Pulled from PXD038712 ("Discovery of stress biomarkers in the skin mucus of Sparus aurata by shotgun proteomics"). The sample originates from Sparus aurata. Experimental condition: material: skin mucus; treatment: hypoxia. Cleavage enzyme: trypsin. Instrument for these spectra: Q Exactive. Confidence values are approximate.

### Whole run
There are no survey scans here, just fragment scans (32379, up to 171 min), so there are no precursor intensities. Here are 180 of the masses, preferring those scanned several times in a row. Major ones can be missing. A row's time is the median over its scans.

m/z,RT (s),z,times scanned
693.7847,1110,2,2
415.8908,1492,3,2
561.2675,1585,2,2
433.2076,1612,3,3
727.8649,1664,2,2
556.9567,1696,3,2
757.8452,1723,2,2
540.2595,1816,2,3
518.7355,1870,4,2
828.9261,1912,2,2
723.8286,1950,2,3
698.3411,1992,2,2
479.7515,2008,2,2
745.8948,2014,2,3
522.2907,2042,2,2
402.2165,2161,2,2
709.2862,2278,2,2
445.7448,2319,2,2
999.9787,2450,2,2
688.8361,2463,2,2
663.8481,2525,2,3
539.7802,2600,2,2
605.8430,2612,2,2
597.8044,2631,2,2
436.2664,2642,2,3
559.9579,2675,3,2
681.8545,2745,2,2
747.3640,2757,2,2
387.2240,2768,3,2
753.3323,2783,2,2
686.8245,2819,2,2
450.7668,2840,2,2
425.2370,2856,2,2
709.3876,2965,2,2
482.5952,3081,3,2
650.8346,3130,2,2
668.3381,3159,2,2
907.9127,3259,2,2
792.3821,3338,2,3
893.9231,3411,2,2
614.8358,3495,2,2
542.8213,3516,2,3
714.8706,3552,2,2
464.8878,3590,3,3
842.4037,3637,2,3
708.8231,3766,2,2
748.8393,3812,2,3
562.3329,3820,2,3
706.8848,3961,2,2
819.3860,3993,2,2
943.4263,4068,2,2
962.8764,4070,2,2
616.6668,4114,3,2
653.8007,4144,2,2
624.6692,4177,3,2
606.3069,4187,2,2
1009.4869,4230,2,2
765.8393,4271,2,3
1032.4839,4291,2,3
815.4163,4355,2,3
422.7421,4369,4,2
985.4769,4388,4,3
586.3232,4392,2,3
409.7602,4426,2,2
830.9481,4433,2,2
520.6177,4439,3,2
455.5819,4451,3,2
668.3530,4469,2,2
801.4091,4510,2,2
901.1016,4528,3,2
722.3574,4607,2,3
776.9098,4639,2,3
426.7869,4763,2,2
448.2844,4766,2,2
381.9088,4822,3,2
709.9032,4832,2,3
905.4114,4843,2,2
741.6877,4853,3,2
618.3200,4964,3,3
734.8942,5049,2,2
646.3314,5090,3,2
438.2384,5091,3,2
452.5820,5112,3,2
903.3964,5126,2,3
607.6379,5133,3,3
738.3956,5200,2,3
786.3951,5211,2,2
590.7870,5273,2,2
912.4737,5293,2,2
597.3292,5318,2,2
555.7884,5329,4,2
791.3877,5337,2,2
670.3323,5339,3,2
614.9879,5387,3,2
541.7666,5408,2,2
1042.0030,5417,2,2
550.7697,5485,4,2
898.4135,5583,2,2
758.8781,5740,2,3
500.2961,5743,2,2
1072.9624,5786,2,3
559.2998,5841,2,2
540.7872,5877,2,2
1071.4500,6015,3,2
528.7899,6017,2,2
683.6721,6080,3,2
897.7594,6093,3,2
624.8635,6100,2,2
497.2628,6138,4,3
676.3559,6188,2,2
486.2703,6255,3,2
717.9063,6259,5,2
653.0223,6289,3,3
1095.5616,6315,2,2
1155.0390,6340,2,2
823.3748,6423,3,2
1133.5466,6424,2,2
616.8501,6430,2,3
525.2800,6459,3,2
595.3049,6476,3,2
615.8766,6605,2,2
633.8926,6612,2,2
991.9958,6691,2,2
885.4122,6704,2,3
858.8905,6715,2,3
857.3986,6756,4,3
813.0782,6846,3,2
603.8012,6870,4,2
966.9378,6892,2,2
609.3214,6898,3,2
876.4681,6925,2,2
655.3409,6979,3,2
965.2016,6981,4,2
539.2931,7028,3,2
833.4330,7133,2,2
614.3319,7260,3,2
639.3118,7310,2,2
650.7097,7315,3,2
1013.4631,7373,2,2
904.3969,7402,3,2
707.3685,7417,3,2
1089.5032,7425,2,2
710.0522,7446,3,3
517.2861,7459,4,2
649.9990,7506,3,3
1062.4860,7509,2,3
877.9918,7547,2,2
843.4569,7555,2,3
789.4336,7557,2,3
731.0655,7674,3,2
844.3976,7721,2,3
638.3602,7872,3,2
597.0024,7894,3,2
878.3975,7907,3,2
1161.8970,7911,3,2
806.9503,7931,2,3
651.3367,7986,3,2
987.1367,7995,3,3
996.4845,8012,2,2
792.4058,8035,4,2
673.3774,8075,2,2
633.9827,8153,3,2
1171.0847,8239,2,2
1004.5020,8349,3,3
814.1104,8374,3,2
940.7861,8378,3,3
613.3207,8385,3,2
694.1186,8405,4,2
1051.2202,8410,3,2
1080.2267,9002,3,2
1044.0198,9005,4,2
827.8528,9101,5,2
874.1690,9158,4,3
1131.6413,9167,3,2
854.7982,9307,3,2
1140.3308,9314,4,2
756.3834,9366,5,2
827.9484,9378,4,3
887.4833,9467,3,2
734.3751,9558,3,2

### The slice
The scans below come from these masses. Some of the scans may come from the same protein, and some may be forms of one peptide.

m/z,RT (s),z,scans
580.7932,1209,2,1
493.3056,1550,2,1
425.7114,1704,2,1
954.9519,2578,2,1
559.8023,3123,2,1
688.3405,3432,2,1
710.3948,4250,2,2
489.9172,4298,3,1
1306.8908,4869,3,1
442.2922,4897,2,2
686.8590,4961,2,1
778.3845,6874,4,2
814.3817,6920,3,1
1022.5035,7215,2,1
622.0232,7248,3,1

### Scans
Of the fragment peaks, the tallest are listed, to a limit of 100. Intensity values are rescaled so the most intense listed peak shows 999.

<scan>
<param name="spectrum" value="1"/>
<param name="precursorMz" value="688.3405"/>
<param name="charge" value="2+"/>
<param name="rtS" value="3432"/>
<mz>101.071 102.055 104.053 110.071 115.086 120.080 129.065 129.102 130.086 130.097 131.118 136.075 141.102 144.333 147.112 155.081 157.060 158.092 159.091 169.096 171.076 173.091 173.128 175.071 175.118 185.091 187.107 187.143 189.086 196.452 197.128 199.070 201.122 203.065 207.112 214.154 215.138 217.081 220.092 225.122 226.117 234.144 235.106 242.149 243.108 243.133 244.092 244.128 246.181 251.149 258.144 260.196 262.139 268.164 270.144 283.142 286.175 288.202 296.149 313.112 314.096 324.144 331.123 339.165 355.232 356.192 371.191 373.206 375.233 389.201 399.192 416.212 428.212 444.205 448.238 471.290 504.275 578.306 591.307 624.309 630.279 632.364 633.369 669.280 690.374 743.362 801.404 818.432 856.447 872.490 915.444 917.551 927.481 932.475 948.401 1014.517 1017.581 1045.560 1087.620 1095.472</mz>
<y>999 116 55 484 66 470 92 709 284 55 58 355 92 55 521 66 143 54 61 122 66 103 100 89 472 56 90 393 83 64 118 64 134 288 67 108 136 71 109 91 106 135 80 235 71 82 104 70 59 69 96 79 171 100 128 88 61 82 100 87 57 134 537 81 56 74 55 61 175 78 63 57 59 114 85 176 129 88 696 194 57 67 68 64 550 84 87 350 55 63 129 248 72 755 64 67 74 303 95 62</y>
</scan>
Putative peptide: SDQLNQVSESLR
Probability correct: 0.90
Source protein: Thyroid hormone receptor interactor 11 (TRIP11, A0A671X5V3)
Annotated peaks:
- immonium Q, 101.071
- immonium E, 102.055
- y1-NH3, 158.092
- a2, 175.071
- y1, 175.118
- b2, 203.065
- y2, 288.202
- b3-H2O, 313.112
- b3-NH3, 314.096
- b3, 331.123
- QLN internal, 356.192
- y3, 375.233
- a4, 416.212
- b4, 444.205
- y4, 504.275
- y10-H2O++, 578.306
- y5, 591.307
- b6-NH3, 669.280
- y6, 690.374
- y7-NH3, 801.404
- y7, 818.432
- y8-NH3, 915.444
- y8, 932.475
- y9, 1045.560

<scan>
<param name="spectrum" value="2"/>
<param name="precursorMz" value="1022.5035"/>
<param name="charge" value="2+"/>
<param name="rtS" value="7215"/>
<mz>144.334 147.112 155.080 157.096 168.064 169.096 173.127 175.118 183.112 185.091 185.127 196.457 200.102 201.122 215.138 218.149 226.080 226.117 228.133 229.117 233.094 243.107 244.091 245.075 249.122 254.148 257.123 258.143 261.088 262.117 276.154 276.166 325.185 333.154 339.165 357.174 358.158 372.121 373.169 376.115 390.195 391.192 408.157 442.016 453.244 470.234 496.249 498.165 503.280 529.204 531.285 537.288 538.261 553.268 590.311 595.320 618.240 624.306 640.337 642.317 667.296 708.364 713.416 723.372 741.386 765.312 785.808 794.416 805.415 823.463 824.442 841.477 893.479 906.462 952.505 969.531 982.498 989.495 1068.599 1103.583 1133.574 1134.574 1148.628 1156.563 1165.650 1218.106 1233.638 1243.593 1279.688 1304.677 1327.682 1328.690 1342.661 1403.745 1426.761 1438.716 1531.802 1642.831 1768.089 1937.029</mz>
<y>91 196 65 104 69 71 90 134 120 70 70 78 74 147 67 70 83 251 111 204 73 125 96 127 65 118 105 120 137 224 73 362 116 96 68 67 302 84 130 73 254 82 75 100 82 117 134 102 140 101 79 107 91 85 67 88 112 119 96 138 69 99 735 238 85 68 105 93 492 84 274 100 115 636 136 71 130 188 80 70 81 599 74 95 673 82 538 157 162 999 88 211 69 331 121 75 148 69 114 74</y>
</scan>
Putative peptide: LDEMEFNPVQQPLLNEK
Probability correct: 0.99
Source protein: Wbp11/ELF5/Saf1 N-terminal domain-containing protein (A0A671UJW2)
Annotated peaks:
- y1, 147.112
- a2, 201.122
- b2, 229.117
- y2-H2O, 258.143
- y2, 276.154
- PVQ internal, 325.185
- LNE-H2O internal, 339.165
- LNE internal, 357.174
- b3, 358.158
- y3-NH3, 373.169
- DEM internal, 376.115
- y3, 390.195
- MEF internal, 408.157
- PVQQ internal, 453.244
- y4, 503.280
- b5, 618.240
- y6, 713.416
- b6, 765.312
- y7-H2O, 823.463
- y7-NH3, 824.442
- y7, 841.477
- y8-NH3, 952.505
- y8, 969.531
- y9, 1068.599
- y10-NH3, 1148.628
- y10, 1165.650
- y11, 1279.688
- y12, 1426.761
Looks chimeric with: ATVGGQQVAVIDTPGLFDTR, 2+, precursor 1023.03. Ions: y1 175.118, y2 276.166, y3 391.192, y4 538.261, b7 642.317, y6 708.364, b8 741.386, y7 805.415, y8 906.462, y10 1134.574, y11 1233.638, y12 1304.677, y13 1403.745, y14 1531.802

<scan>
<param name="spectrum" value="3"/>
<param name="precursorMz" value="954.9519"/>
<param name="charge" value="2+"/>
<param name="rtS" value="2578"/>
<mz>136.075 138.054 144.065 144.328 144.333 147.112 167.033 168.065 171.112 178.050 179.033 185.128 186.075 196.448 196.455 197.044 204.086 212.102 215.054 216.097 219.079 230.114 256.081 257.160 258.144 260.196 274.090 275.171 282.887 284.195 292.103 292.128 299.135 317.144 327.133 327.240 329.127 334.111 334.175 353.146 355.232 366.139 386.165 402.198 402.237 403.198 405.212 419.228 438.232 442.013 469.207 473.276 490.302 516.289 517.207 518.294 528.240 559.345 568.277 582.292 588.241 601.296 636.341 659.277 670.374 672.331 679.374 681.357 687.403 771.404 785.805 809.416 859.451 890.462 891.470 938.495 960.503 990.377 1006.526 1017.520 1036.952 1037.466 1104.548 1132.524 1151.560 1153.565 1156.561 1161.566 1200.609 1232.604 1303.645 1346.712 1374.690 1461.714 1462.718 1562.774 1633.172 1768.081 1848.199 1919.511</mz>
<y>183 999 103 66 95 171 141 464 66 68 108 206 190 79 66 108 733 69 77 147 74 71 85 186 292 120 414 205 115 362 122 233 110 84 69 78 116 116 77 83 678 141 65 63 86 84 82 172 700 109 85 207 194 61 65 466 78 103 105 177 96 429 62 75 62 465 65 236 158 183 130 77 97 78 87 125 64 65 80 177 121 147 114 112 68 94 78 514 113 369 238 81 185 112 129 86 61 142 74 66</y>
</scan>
Putative peptide: MSQTSAAAGSGTGDQGEILK
Probability correct: 0.99
Source protein: Thyroid hormone receptor interactor 11 (TRIP11, A0A671X5V3)
Annotated peaks:
- y1, 147.112
- b2, 219.079
- y2, 260.196
- b3-H2O, 329.127
- b5-H2O, 517.207
- y5, 559.345
- b6-H2O, 588.241
- b7-H2O, 659.277
- y6-NH3, 670.374
- y6, 687.403
- y8, 859.451
- y9, 960.503
- y10, 1017.520
- y11, 1104.548
- y12, 1161.566
- y13, 1232.604
- y14, 1303.645
- y15, 1374.690
- y16, 1461.714
- y16 M+1, 1462.718
- y17, 1562.774

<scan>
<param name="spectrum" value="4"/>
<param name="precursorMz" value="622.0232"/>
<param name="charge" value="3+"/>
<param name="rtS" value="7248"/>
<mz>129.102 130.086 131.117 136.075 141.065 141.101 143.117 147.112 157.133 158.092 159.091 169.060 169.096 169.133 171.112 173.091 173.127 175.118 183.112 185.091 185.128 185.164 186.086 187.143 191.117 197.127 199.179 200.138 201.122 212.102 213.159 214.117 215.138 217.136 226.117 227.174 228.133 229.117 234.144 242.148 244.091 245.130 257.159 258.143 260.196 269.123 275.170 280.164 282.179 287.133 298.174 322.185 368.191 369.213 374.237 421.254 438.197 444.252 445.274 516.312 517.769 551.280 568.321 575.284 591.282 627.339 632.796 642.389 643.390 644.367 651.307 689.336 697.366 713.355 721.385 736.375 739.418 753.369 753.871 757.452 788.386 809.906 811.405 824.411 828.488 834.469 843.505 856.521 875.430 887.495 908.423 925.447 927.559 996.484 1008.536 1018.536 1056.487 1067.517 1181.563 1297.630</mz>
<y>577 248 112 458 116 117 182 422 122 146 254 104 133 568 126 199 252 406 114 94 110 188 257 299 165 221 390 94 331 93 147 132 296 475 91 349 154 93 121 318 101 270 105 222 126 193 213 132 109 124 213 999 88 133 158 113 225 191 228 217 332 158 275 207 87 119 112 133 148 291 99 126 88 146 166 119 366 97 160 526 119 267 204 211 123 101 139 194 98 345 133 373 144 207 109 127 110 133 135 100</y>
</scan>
Putative peptide: LTTAPPGGELAVLQAAVQK
Probability correct: 0.99
Source protein: Triokinase/FMN cyclase (TKFC, A0A671VJH6)
Annotated peaks:
- y1-H2O, 129.102
- y1-NH3, 130.086
- y1, 147.112
- a2, 187.143
- b2-H2O, 197.127
- PGG internal, 212.102
- b2, 215.138
- AAV internal, 242.148
- GGE internal, 244.091
- y2-H2O, 257.159
- y2-NH3, 258.143
- y2, 275.170
- b3-H2O, 298.174
- b4-H2O, 369.213
- y3, 374.237
- PPGGE internal, 438.197
- y4, 445.274
- y5, 516.312
- PPGGEL internal, 551.280
- y6-NH3, 627.339
- y6, 644.367
- y15++, 739.418
- y7, 757.452
- b9, 824.411
- y8, 856.521
- y9, 927.559
- b11, 1008.536

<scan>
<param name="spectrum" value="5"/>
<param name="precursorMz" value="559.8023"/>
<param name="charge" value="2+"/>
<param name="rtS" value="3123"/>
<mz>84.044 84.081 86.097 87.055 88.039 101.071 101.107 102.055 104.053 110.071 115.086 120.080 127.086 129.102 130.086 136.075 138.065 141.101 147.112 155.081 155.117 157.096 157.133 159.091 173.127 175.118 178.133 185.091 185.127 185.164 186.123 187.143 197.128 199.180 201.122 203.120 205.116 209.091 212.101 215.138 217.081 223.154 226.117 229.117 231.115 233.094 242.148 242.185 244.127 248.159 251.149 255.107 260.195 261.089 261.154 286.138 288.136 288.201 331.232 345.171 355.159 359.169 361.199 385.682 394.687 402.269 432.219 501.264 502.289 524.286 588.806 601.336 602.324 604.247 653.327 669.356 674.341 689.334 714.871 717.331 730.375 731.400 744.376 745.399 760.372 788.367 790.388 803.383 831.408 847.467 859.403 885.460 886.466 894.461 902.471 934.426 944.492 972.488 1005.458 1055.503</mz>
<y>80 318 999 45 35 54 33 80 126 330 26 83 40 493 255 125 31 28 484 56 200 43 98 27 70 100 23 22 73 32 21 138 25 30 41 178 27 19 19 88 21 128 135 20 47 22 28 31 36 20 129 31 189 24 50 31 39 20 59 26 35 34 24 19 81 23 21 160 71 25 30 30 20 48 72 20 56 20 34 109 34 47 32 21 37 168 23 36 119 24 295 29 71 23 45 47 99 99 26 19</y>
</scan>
Putative peptide: DRGGMSLAALK
Probability correct: 0.99
Source protein: H15 domain-containing protein (LOC115593594, A0A671TSE9)
Annotated peaks:
- immonium K-NH3, 84.081
- immonium L/I, 86.097
- a1, 88.039
- immonium K, 101.107
- immonium M, 104.053
- y1-H2O, 129.102
- y1-NH3, 130.086
- y1, 147.112
- y2-H2O, 242.185
- b2-NH3, 255.107
- y2, 260.195
- y3, 331.232
- b7++, 359.169
- b8-H2O++, 385.682
- b8++, 394.687
- y4, 402.269
- y10++, 502.289
- b6, 604.247
- a7, 689.334
- b7, 717.331
- a8, 760.372
- b8, 788.367
- a9, 831.408
- y9, 847.467
- b9, 859.403
- a10, 944.492
- b10, 972.488

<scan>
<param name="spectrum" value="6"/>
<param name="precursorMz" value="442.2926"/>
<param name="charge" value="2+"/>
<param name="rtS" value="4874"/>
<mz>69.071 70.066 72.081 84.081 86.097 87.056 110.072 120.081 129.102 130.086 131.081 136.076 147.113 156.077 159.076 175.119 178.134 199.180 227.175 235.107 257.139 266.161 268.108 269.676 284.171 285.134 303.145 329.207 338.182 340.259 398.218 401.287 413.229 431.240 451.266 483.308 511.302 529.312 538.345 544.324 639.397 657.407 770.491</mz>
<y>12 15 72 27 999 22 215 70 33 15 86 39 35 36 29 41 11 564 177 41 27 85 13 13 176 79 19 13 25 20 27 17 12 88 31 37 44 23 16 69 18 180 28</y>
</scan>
Putative peptide: LILLFHK
Probability correct: 0.65
Next best: LLIIFHK (confidence 0.35)
Source protein: Protein S100-A1-like (LOC115566668, A0A671W834)
Annotated peaks, taking the likeliest candidate:
- immonium K-NH3, 84.081
- immonium L/I, 86.097
- immonium H, 110.072
- immonium F, 120.081
- y1-H2O, 129.102
- y1-NH3, 130.086
- y1, 147.113
- a2, 199.180
- b2, 227.175
- FH-CO internal, 257.139
- y2-H2O, 266.161
- y2, 284.171
- FH internal, 285.134
- y5++, 329.207
- b3, 340.259
- LFH internal, 398.218
- y3-H2O, 413.229
- y3, 431.240
- LLFH internal, 511.302
- y4, 544.324
- y5, 657.407
- y6, 770.491

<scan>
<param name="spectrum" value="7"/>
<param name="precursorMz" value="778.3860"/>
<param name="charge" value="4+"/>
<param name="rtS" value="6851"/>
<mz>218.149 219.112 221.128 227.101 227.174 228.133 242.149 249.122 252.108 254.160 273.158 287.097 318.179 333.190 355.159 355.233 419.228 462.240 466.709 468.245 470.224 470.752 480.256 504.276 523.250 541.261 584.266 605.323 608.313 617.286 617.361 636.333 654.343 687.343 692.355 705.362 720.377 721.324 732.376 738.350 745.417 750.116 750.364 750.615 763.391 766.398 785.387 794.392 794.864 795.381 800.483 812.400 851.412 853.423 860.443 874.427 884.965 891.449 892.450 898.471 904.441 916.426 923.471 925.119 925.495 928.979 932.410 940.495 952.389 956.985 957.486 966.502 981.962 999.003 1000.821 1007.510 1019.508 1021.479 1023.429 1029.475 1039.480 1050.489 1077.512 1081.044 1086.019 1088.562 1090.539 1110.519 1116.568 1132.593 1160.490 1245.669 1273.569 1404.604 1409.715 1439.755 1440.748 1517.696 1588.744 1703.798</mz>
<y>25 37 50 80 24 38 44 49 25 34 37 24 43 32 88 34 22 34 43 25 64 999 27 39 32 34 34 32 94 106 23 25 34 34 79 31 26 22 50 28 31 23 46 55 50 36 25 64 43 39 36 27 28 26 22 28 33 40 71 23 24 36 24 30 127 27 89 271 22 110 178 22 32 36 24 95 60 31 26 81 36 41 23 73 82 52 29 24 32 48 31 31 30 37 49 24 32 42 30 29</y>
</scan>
Putative peptide: IPEQSVIMLHAC[+57.0215]AHNPTGVDPRPEQWK
Probability correct: 0.90
Source protein: Aspartate aminotransferase (GOT2, A0A671UCE4)
Annotated peaks:
- y2, 333.190
- PEQ internal, 355.159
- y7-NH3++, 462.240
- b4, 468.245
- PTGVD internal, 470.224
- y7++, 470.752
- PRPE internal, 480.256
- PEQSV internal, 541.261
- PRPEQ internal, 608.313
- b6-H2O, 636.333
- b6, 654.343
- y5, 687.343
- y12++, 705.362
- y19+++, 738.350
- y26++++, 750.116
- y26++++ M+1, 750.364
- y26++++ M+2, 750.615
- b14-H2O++, 785.387
- b14++, 794.392
- b15++, 851.412
- b8, 898.471
- y7-NH3, 923.471
- y7, 940.495
- y17++, 981.962
- b19-H2O++, 1019.508
- y18++, 1050.489
- b20-NH3++, 1077.512
- b20++, 1086.019
- y12, 1409.715
Looks chimeric with: VAFTGSTEVGHLIQQASGSSNLK, 3+, precursor 777.74. Ions: b3 318.179, b4 419.228, y6 605.323, y7 692.355, y8 763.391, y9 891.449, y11 1132.593, y12 1245.669, y14 1439.755, b14 1440.748

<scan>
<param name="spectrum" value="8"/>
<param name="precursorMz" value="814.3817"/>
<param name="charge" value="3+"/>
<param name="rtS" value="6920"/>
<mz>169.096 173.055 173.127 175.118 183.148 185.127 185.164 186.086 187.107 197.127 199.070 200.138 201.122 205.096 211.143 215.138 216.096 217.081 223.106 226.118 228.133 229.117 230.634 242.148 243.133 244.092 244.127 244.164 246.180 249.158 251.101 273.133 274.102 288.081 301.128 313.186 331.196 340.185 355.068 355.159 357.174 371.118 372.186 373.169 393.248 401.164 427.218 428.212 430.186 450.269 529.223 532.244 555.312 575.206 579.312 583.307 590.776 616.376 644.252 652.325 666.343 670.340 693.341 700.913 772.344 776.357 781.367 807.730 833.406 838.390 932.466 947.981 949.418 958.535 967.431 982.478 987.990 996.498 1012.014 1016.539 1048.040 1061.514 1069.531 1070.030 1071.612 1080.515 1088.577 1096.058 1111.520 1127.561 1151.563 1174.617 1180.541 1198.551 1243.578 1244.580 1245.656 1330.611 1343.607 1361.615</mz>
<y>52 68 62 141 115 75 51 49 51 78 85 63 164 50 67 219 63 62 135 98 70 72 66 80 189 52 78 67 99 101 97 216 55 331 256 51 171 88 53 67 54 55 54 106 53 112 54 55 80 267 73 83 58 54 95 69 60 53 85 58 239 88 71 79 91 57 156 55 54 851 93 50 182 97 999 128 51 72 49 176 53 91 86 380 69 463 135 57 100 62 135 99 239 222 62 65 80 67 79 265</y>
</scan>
Putative peptide: GDDLQDKPIESYIEGDSEGFVK
Probability correct: 0.99
Source protein: Uncharacterized LOC115582431 (LOC115582431, A0A671USS1)
Annotated peaks:
- b2, 173.055
- PI-CO internal, 183.148
- y3++, 197.127
- ES-H2O internal, 199.070
- DL-CO internal, 201.122
- GF internal, 205.096
- PI internal, 211.143
- IE-CO internal, 215.138
- QD-CO internal, 216.096
- ES internal, 217.081
- SY-CO internal, 223.106
- DL internal, 229.117
- LQ internal, 242.148
- IE internal, 243.133
- QD internal, 244.092
- DK internal, 244.127
- y2, 246.180
- SY internal, 251.101
- SEG internal, 274.102
- b3, 288.081
- PIE internal, 340.185
- DLQ internal, 357.174
- QDK internal, 372.186
- a4, 373.169
- y3, 393.248
- b4, 401.164
- PIES internal, 427.218
- y4, 450.269
- b5, 529.223
- y10-NH3++, 532.244
- y5, 579.312
- b11-H2O++, 590.776
- b6, 644.252
- y6, 666.343
- b7, 772.344
- y7, 781.367
- y8, 838.390
- y9-H2O, 949.418
- y9, 967.431
- b9, 982.478
- y10, 1080.515
- b10, 1111.520
- b11-H2O, 1180.541
- b11, 1198.551
- y11, 1243.578
- y11 M+1, 1244.580
- y12, 1330.611
- b12-H2O, 1343.607
- b12, 1361.615

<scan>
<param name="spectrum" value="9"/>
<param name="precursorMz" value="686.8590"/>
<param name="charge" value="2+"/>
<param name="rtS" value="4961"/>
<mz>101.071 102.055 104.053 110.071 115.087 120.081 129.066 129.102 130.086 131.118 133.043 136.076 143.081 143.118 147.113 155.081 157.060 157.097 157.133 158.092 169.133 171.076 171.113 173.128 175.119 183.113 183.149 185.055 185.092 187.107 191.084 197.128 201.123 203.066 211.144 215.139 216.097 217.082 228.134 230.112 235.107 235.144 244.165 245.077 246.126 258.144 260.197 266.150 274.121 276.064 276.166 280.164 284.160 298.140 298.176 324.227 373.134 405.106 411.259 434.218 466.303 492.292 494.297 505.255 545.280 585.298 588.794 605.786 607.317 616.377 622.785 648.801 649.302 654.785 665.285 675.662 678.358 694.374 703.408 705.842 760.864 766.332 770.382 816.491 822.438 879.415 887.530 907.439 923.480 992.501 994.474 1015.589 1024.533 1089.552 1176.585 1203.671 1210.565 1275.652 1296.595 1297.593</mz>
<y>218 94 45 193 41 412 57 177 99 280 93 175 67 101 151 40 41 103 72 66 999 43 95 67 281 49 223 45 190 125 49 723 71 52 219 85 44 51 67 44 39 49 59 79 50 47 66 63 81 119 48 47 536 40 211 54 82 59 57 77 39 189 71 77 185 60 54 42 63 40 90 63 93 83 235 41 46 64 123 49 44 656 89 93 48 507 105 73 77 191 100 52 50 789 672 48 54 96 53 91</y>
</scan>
Putative peptide: unidentified
A peptide near this m/z would explain some peaks: AVSTQALSSAGLLR, 2+, precursor 687.39. Ions: b2 171.113, y1 175.119, b3 258.144, y6 616.377, y7 703.408, y8 816.491, y9 887.530, y10 1015.589, y12 1203.671

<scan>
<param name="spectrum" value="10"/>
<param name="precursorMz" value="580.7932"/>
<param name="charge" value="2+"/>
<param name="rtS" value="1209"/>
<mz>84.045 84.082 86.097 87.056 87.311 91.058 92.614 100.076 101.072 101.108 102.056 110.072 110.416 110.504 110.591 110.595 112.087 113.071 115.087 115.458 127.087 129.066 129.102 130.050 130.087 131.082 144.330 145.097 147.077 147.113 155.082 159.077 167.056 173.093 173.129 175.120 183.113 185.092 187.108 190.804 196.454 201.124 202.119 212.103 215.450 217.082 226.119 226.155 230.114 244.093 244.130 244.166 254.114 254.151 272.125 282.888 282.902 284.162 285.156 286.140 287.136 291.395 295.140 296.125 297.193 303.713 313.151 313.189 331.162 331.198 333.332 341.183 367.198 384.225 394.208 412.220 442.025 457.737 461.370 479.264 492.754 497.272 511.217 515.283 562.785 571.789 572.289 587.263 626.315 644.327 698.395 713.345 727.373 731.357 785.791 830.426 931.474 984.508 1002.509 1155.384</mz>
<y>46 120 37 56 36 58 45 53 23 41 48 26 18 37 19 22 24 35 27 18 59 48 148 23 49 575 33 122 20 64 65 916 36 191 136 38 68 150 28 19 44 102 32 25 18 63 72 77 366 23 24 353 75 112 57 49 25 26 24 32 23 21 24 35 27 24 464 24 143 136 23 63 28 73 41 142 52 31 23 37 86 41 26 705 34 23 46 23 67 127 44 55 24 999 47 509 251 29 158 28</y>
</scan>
Putative peptide: SAATVSEPSSPK
Probability correct: 0.99
Source protein: Leucine zipper protein 1 (LUZP1, A0A671VAZ9)
Annotated peaks:
- immonium E-H2O, 84.045
- immonium K-NH3, 84.082
- immonium K, 101.108
- immonium E, 102.056
- y1-H2O, 129.102
- y1-NH3, 130.087
- a2, 131.082
- AT-CO internal, 145.097
- y1, 147.113
- AT-H2O internal, 155.082
- b2, 159.077
- AT internal, 173.093
- TV-CO internal, 173.129
- TV-H2O internal, 183.113
- PS internal, 185.092
- VS internal, 187.108
- TV internal, 201.124
- a3, 202.119
- b3-H2O, 212.103
- SE internal, 217.082
- AAT-H2O internal, 226.119
- y2-H2O, 226.155
- b3, 230.114
- AAT internal, 244.130
- y2, 244.166
- PSS-H2O internal, 254.114
- PSS internal, 272.125
- b4-H2O, 313.151
- y3-H2O, 313.189
- b4, 331.162
- y3, 331.198
- b5-H2O, 412.220
- y10-H2O++, 492.754
- y5-H2O, 497.272
- y5, 515.283
- precursor-H2O++, 571.789
- y6-H2O, 626.315
- y6, 644.327
- y7-H2O, 713.345
- y7, 731.357
- y8, 830.426
- y9, 931.474
- y10-H2O, 984.508
- y10, 1002.509

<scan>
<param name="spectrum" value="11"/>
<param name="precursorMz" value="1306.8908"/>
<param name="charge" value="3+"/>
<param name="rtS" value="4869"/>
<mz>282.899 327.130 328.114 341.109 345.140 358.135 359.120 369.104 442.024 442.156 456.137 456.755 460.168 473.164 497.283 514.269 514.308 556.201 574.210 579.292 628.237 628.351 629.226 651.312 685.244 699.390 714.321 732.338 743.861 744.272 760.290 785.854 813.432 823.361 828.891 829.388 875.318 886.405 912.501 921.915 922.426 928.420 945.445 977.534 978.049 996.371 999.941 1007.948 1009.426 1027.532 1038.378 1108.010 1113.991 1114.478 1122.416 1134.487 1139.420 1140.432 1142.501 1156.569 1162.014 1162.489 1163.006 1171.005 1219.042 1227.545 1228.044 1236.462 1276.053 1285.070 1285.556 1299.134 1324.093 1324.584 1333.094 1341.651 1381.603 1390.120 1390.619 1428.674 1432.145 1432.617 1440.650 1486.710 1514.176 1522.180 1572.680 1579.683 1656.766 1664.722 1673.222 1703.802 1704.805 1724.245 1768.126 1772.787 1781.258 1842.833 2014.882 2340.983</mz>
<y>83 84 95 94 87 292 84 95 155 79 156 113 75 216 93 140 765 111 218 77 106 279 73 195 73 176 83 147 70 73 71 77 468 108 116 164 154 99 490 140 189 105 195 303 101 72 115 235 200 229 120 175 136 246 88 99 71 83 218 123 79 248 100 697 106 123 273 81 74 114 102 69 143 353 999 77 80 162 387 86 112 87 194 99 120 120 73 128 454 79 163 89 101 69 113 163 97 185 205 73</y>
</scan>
Putative peptide: not identified

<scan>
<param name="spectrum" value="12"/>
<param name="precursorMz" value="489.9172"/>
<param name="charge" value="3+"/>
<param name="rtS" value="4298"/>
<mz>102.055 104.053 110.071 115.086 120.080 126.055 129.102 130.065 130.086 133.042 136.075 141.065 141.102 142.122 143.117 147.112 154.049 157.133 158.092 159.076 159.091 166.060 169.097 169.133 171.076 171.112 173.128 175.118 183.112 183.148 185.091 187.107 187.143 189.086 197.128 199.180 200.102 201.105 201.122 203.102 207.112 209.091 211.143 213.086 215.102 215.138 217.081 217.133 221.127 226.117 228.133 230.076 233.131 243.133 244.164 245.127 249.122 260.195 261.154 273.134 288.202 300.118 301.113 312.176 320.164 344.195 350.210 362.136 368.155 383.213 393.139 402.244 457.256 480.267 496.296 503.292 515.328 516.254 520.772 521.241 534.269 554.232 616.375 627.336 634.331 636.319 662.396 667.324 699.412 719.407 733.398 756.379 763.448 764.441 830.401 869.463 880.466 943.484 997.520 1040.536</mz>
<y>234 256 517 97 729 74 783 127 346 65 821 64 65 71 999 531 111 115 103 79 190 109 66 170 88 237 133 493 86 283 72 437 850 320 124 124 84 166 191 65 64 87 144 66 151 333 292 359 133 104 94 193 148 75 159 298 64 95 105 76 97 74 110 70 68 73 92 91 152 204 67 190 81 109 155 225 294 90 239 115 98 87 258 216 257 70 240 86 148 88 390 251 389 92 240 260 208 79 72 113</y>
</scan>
Putative peptide: GLNDAQLEMIAHR
Probability correct: 0.99
Source protein: Signal transducer and activator of transcription (stat2, A0A671TJ82)
Annotated peaks:
- immonium E, 102.055
- immonium M, 104.053
- immonium H, 110.071
- a2, 143.117
- y1-NH3, 158.092
- b2, 171.112
- y1, 175.118
- y2, 312.176
- y3, 383.213
- y4, 496.296
- y5, 627.336
- y6, 756.379
- y7, 869.463
- y8, 997.520

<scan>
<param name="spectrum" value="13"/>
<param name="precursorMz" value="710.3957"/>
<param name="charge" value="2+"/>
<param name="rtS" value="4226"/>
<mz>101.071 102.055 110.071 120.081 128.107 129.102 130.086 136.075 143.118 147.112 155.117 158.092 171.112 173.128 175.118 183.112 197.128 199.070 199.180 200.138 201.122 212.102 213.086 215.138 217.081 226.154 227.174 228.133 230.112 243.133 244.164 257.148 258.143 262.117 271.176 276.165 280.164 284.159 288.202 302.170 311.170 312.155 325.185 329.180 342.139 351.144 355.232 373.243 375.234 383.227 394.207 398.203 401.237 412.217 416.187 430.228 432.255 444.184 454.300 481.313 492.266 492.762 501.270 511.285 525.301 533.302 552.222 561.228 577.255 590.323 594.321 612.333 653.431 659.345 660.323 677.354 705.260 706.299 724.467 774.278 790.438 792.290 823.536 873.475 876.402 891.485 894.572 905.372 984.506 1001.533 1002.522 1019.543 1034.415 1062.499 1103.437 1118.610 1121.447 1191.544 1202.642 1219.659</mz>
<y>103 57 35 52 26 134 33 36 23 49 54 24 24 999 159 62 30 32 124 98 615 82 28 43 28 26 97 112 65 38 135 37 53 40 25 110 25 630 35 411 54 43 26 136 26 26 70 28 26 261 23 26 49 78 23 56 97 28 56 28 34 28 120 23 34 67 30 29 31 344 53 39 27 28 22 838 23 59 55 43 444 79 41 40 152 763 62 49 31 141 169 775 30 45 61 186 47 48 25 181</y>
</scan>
Putative peptide: SITVQTISGTGSLR
Probability correct: 0.99
Source protein: Aspartate aminotransferase (GOT2, A0A671UCE4)
Annotated peaks:
- immonium Q, 101.071
- y1-NH3, 158.092
- a2, 173.128
- y1, 175.118
- b2-H2O, 183.112
- IT-H2O internal, 197.128
- VQ-CO internal, 200.138
- b2, 201.122
- QT-H2O internal, 212.102
- IT internal, 215.138
- VQ internal, 228.133
- QT internal, 230.112
- ISG internal, 258.143
- y2-NH3, 271.176
- b3-H2O, 284.159
- y2, 288.202
- b3, 302.170
- TVQ-H2O internal, 311.170
- TVQ internal, 329.180
- a4, 373.243
- y3, 375.234
- b4-H2O, 383.227
- b4, 401.237
- TVQT internal, 430.228
- y4, 432.255
- y10-H2O++, 501.270
- b5-H2O, 511.285
- y5, 533.302
- y6, 590.323
- b6-H2O, 612.333
- y7-H2O, 659.345
- y7-NH3, 660.323
- y7, 677.354
- y8, 790.438
- y9-H2O, 873.475
- y9, 891.485
- y10-H2O, 1001.533
- y10-NH3, 1002.522
- y10, 1019.543
- y11, 1118.610
- y12-NH3, 1202.642
- y12, 1219.659
Looks chimeric with: ILESVGIEADDTR, 2+, precursor 709.36. Ions: b2 227.174, y2 276.165, y5 577.255, y6 706.299, y8 876.402, y10 1062.499, y11 1191.544

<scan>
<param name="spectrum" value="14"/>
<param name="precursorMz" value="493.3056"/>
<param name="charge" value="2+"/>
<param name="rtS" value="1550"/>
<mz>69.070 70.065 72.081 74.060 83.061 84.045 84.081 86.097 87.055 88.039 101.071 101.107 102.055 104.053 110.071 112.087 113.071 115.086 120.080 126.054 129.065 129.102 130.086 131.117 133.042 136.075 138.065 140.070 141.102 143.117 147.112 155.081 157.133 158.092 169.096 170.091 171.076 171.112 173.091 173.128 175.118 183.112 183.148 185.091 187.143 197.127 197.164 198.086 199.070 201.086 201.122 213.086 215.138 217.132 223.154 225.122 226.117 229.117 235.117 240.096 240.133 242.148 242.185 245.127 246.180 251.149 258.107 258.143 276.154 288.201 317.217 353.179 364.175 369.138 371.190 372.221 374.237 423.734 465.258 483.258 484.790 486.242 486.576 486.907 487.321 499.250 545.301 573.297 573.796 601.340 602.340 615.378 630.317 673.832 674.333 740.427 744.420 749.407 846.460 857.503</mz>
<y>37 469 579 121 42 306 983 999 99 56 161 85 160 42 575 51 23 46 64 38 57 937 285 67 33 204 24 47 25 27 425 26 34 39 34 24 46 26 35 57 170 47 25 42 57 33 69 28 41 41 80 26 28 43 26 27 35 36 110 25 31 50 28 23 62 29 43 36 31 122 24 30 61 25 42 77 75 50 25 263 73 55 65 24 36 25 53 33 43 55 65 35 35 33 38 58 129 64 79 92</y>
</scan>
Putative peptide: KLEQLGAVK
Probability correct: 0.99
Source protein: Mediator of RNA polymerase II transcription subunit 20 (MED20, A0A671TKL2)
Annotated peaks:
- immonium V, 72.081
- immonium E-H2O, 84.045
- immonium K-NH3, 84.081
- immonium L/I, 86.097
- immonium Q, 101.071
- a1, 101.107
- immonium E, 102.055
- y1-H2O, 129.102
- y1-NH3, 130.086
- y1, 147.112
- LGA internal, 242.148
- b2, 242.185
- y2, 246.180
- y3, 317.217
- LEQ-H2O internal, 353.179
- LEQ internal, 371.190
- y4, 374.237
- precursor-NH3++, 484.790
- y5, 487.321
- y6, 615.378
- b7, 740.427
- y7, 744.420
- y8, 857.503

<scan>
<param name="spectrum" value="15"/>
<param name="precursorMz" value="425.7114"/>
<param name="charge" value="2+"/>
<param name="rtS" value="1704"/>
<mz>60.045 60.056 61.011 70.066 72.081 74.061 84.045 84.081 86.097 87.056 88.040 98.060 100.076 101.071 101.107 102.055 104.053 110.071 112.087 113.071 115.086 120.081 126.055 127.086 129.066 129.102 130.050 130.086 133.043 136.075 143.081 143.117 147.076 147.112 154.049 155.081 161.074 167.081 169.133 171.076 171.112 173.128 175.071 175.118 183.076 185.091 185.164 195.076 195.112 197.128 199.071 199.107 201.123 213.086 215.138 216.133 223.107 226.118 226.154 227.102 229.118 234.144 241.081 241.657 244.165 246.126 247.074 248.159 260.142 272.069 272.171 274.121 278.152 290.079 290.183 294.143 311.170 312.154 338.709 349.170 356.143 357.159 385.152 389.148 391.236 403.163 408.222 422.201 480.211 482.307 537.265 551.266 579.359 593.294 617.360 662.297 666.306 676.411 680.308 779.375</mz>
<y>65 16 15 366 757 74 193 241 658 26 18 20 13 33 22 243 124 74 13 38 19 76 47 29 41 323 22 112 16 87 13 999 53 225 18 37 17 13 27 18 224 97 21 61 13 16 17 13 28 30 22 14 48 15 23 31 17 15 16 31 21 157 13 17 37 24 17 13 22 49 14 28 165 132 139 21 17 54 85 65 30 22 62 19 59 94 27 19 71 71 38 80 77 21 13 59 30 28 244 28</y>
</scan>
Putative peptide: AVEC[+57.0215]IMK
Probability correct: 0.99
Source protein: Protein S100-A1-like (LOC115566668, A0A671W834)
Annotated peaks:
- immonium V, 72.081
- immonium E-H2O, 84.045
- immonium K-NH3, 84.081
- immonium L/I, 86.097
- immonium K, 101.107
- immonium E, 102.055
- immonium M, 104.053
- y1-H2O, 129.102
- y1-NH3, 130.086
- immonium C(cam), 133.043
- a2, 143.117
- y1, 147.112
- b2, 171.112
- VE-CO internal, 201.123
- VE internal, 229.118
- C[+57.0215]I-CO internal, 246.126
- y2-H2O, 260.142
- EC[+57.0215]-H2O internal, 272.069
- C[+57.0215]I internal, 274.121
- y2, 278.152
- EC[+57.0215] internal, 290.079
- EC[+57.0215]I-H2O internal, 385.152
- VEC[+57.0215] internal, 389.148
- y3, 391.236
- EC[+57.0215]I internal, 403.163
- y4, 551.266
- y5-H2O, 662.297
- y5, 680.308
- y6, 779.375

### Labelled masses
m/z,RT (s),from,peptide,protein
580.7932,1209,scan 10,SAATVSEPSSPK,LUZP1
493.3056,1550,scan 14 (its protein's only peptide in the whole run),KLEQLGAVK,MED20 (rests on one peptide)
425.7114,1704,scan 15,AVEC[+57.0215]IMK,Protein S100-A1-like (A0A671W834)
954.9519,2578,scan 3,MSQTSAAAGSGTGDQGEILK,TRIP11
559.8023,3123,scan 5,DRGGMSLAALK,H15 domain-containing protein (A0A671TSE9)
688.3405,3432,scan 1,SDQLNQVSESLR,TRIP11
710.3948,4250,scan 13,SITVQTISGTGSLR,GOT2
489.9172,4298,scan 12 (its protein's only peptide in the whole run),GLNDAQLEMIAHR,stat2 (rests on one peptide)
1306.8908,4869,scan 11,not assigned,-
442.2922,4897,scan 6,LILLFHK (I or L uncertain),Protein S100-A1-like (A0A671W834)
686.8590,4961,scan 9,not assigned,-
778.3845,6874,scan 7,IPEQSVIMLHAC[+57.0215]AHNPTGVDPRPEQWK,GOT2
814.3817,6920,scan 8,GDDLQDKPIESYIEGDSEGFVK,Uncharacterized LOC115582431 (A0A671USS1)
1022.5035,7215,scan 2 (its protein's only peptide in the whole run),LDEMEFNPVQQPLLNEK,Wbp11/ELF5/Saf1 N-terminal domain-containing protein (A0A671UJW2) (rests on one peptide)
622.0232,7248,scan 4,LTTAPPGGELAVLQAAVQK,TKFC

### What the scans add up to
- Scans 1 and 3: 2 peptides of Thyroid hormone receptor interactor 11 (TRIP11, A0A671X5V3). These scans cover residues 208-227 and 1408-1419 of its 1967 residues.
- Scans 6 and 15: 2 peptides of Protein S100-A1-like (LOC115566668, A0A671W834). These scans cover residues 82-88 and 124-130 of its 169 residues.
- Scans 7 and 13: 2 peptides of Aspartate aminotransferase (GOT2, A0A671UCE4). These scans cover residues 124-137 and 199-225 of its 428 residues.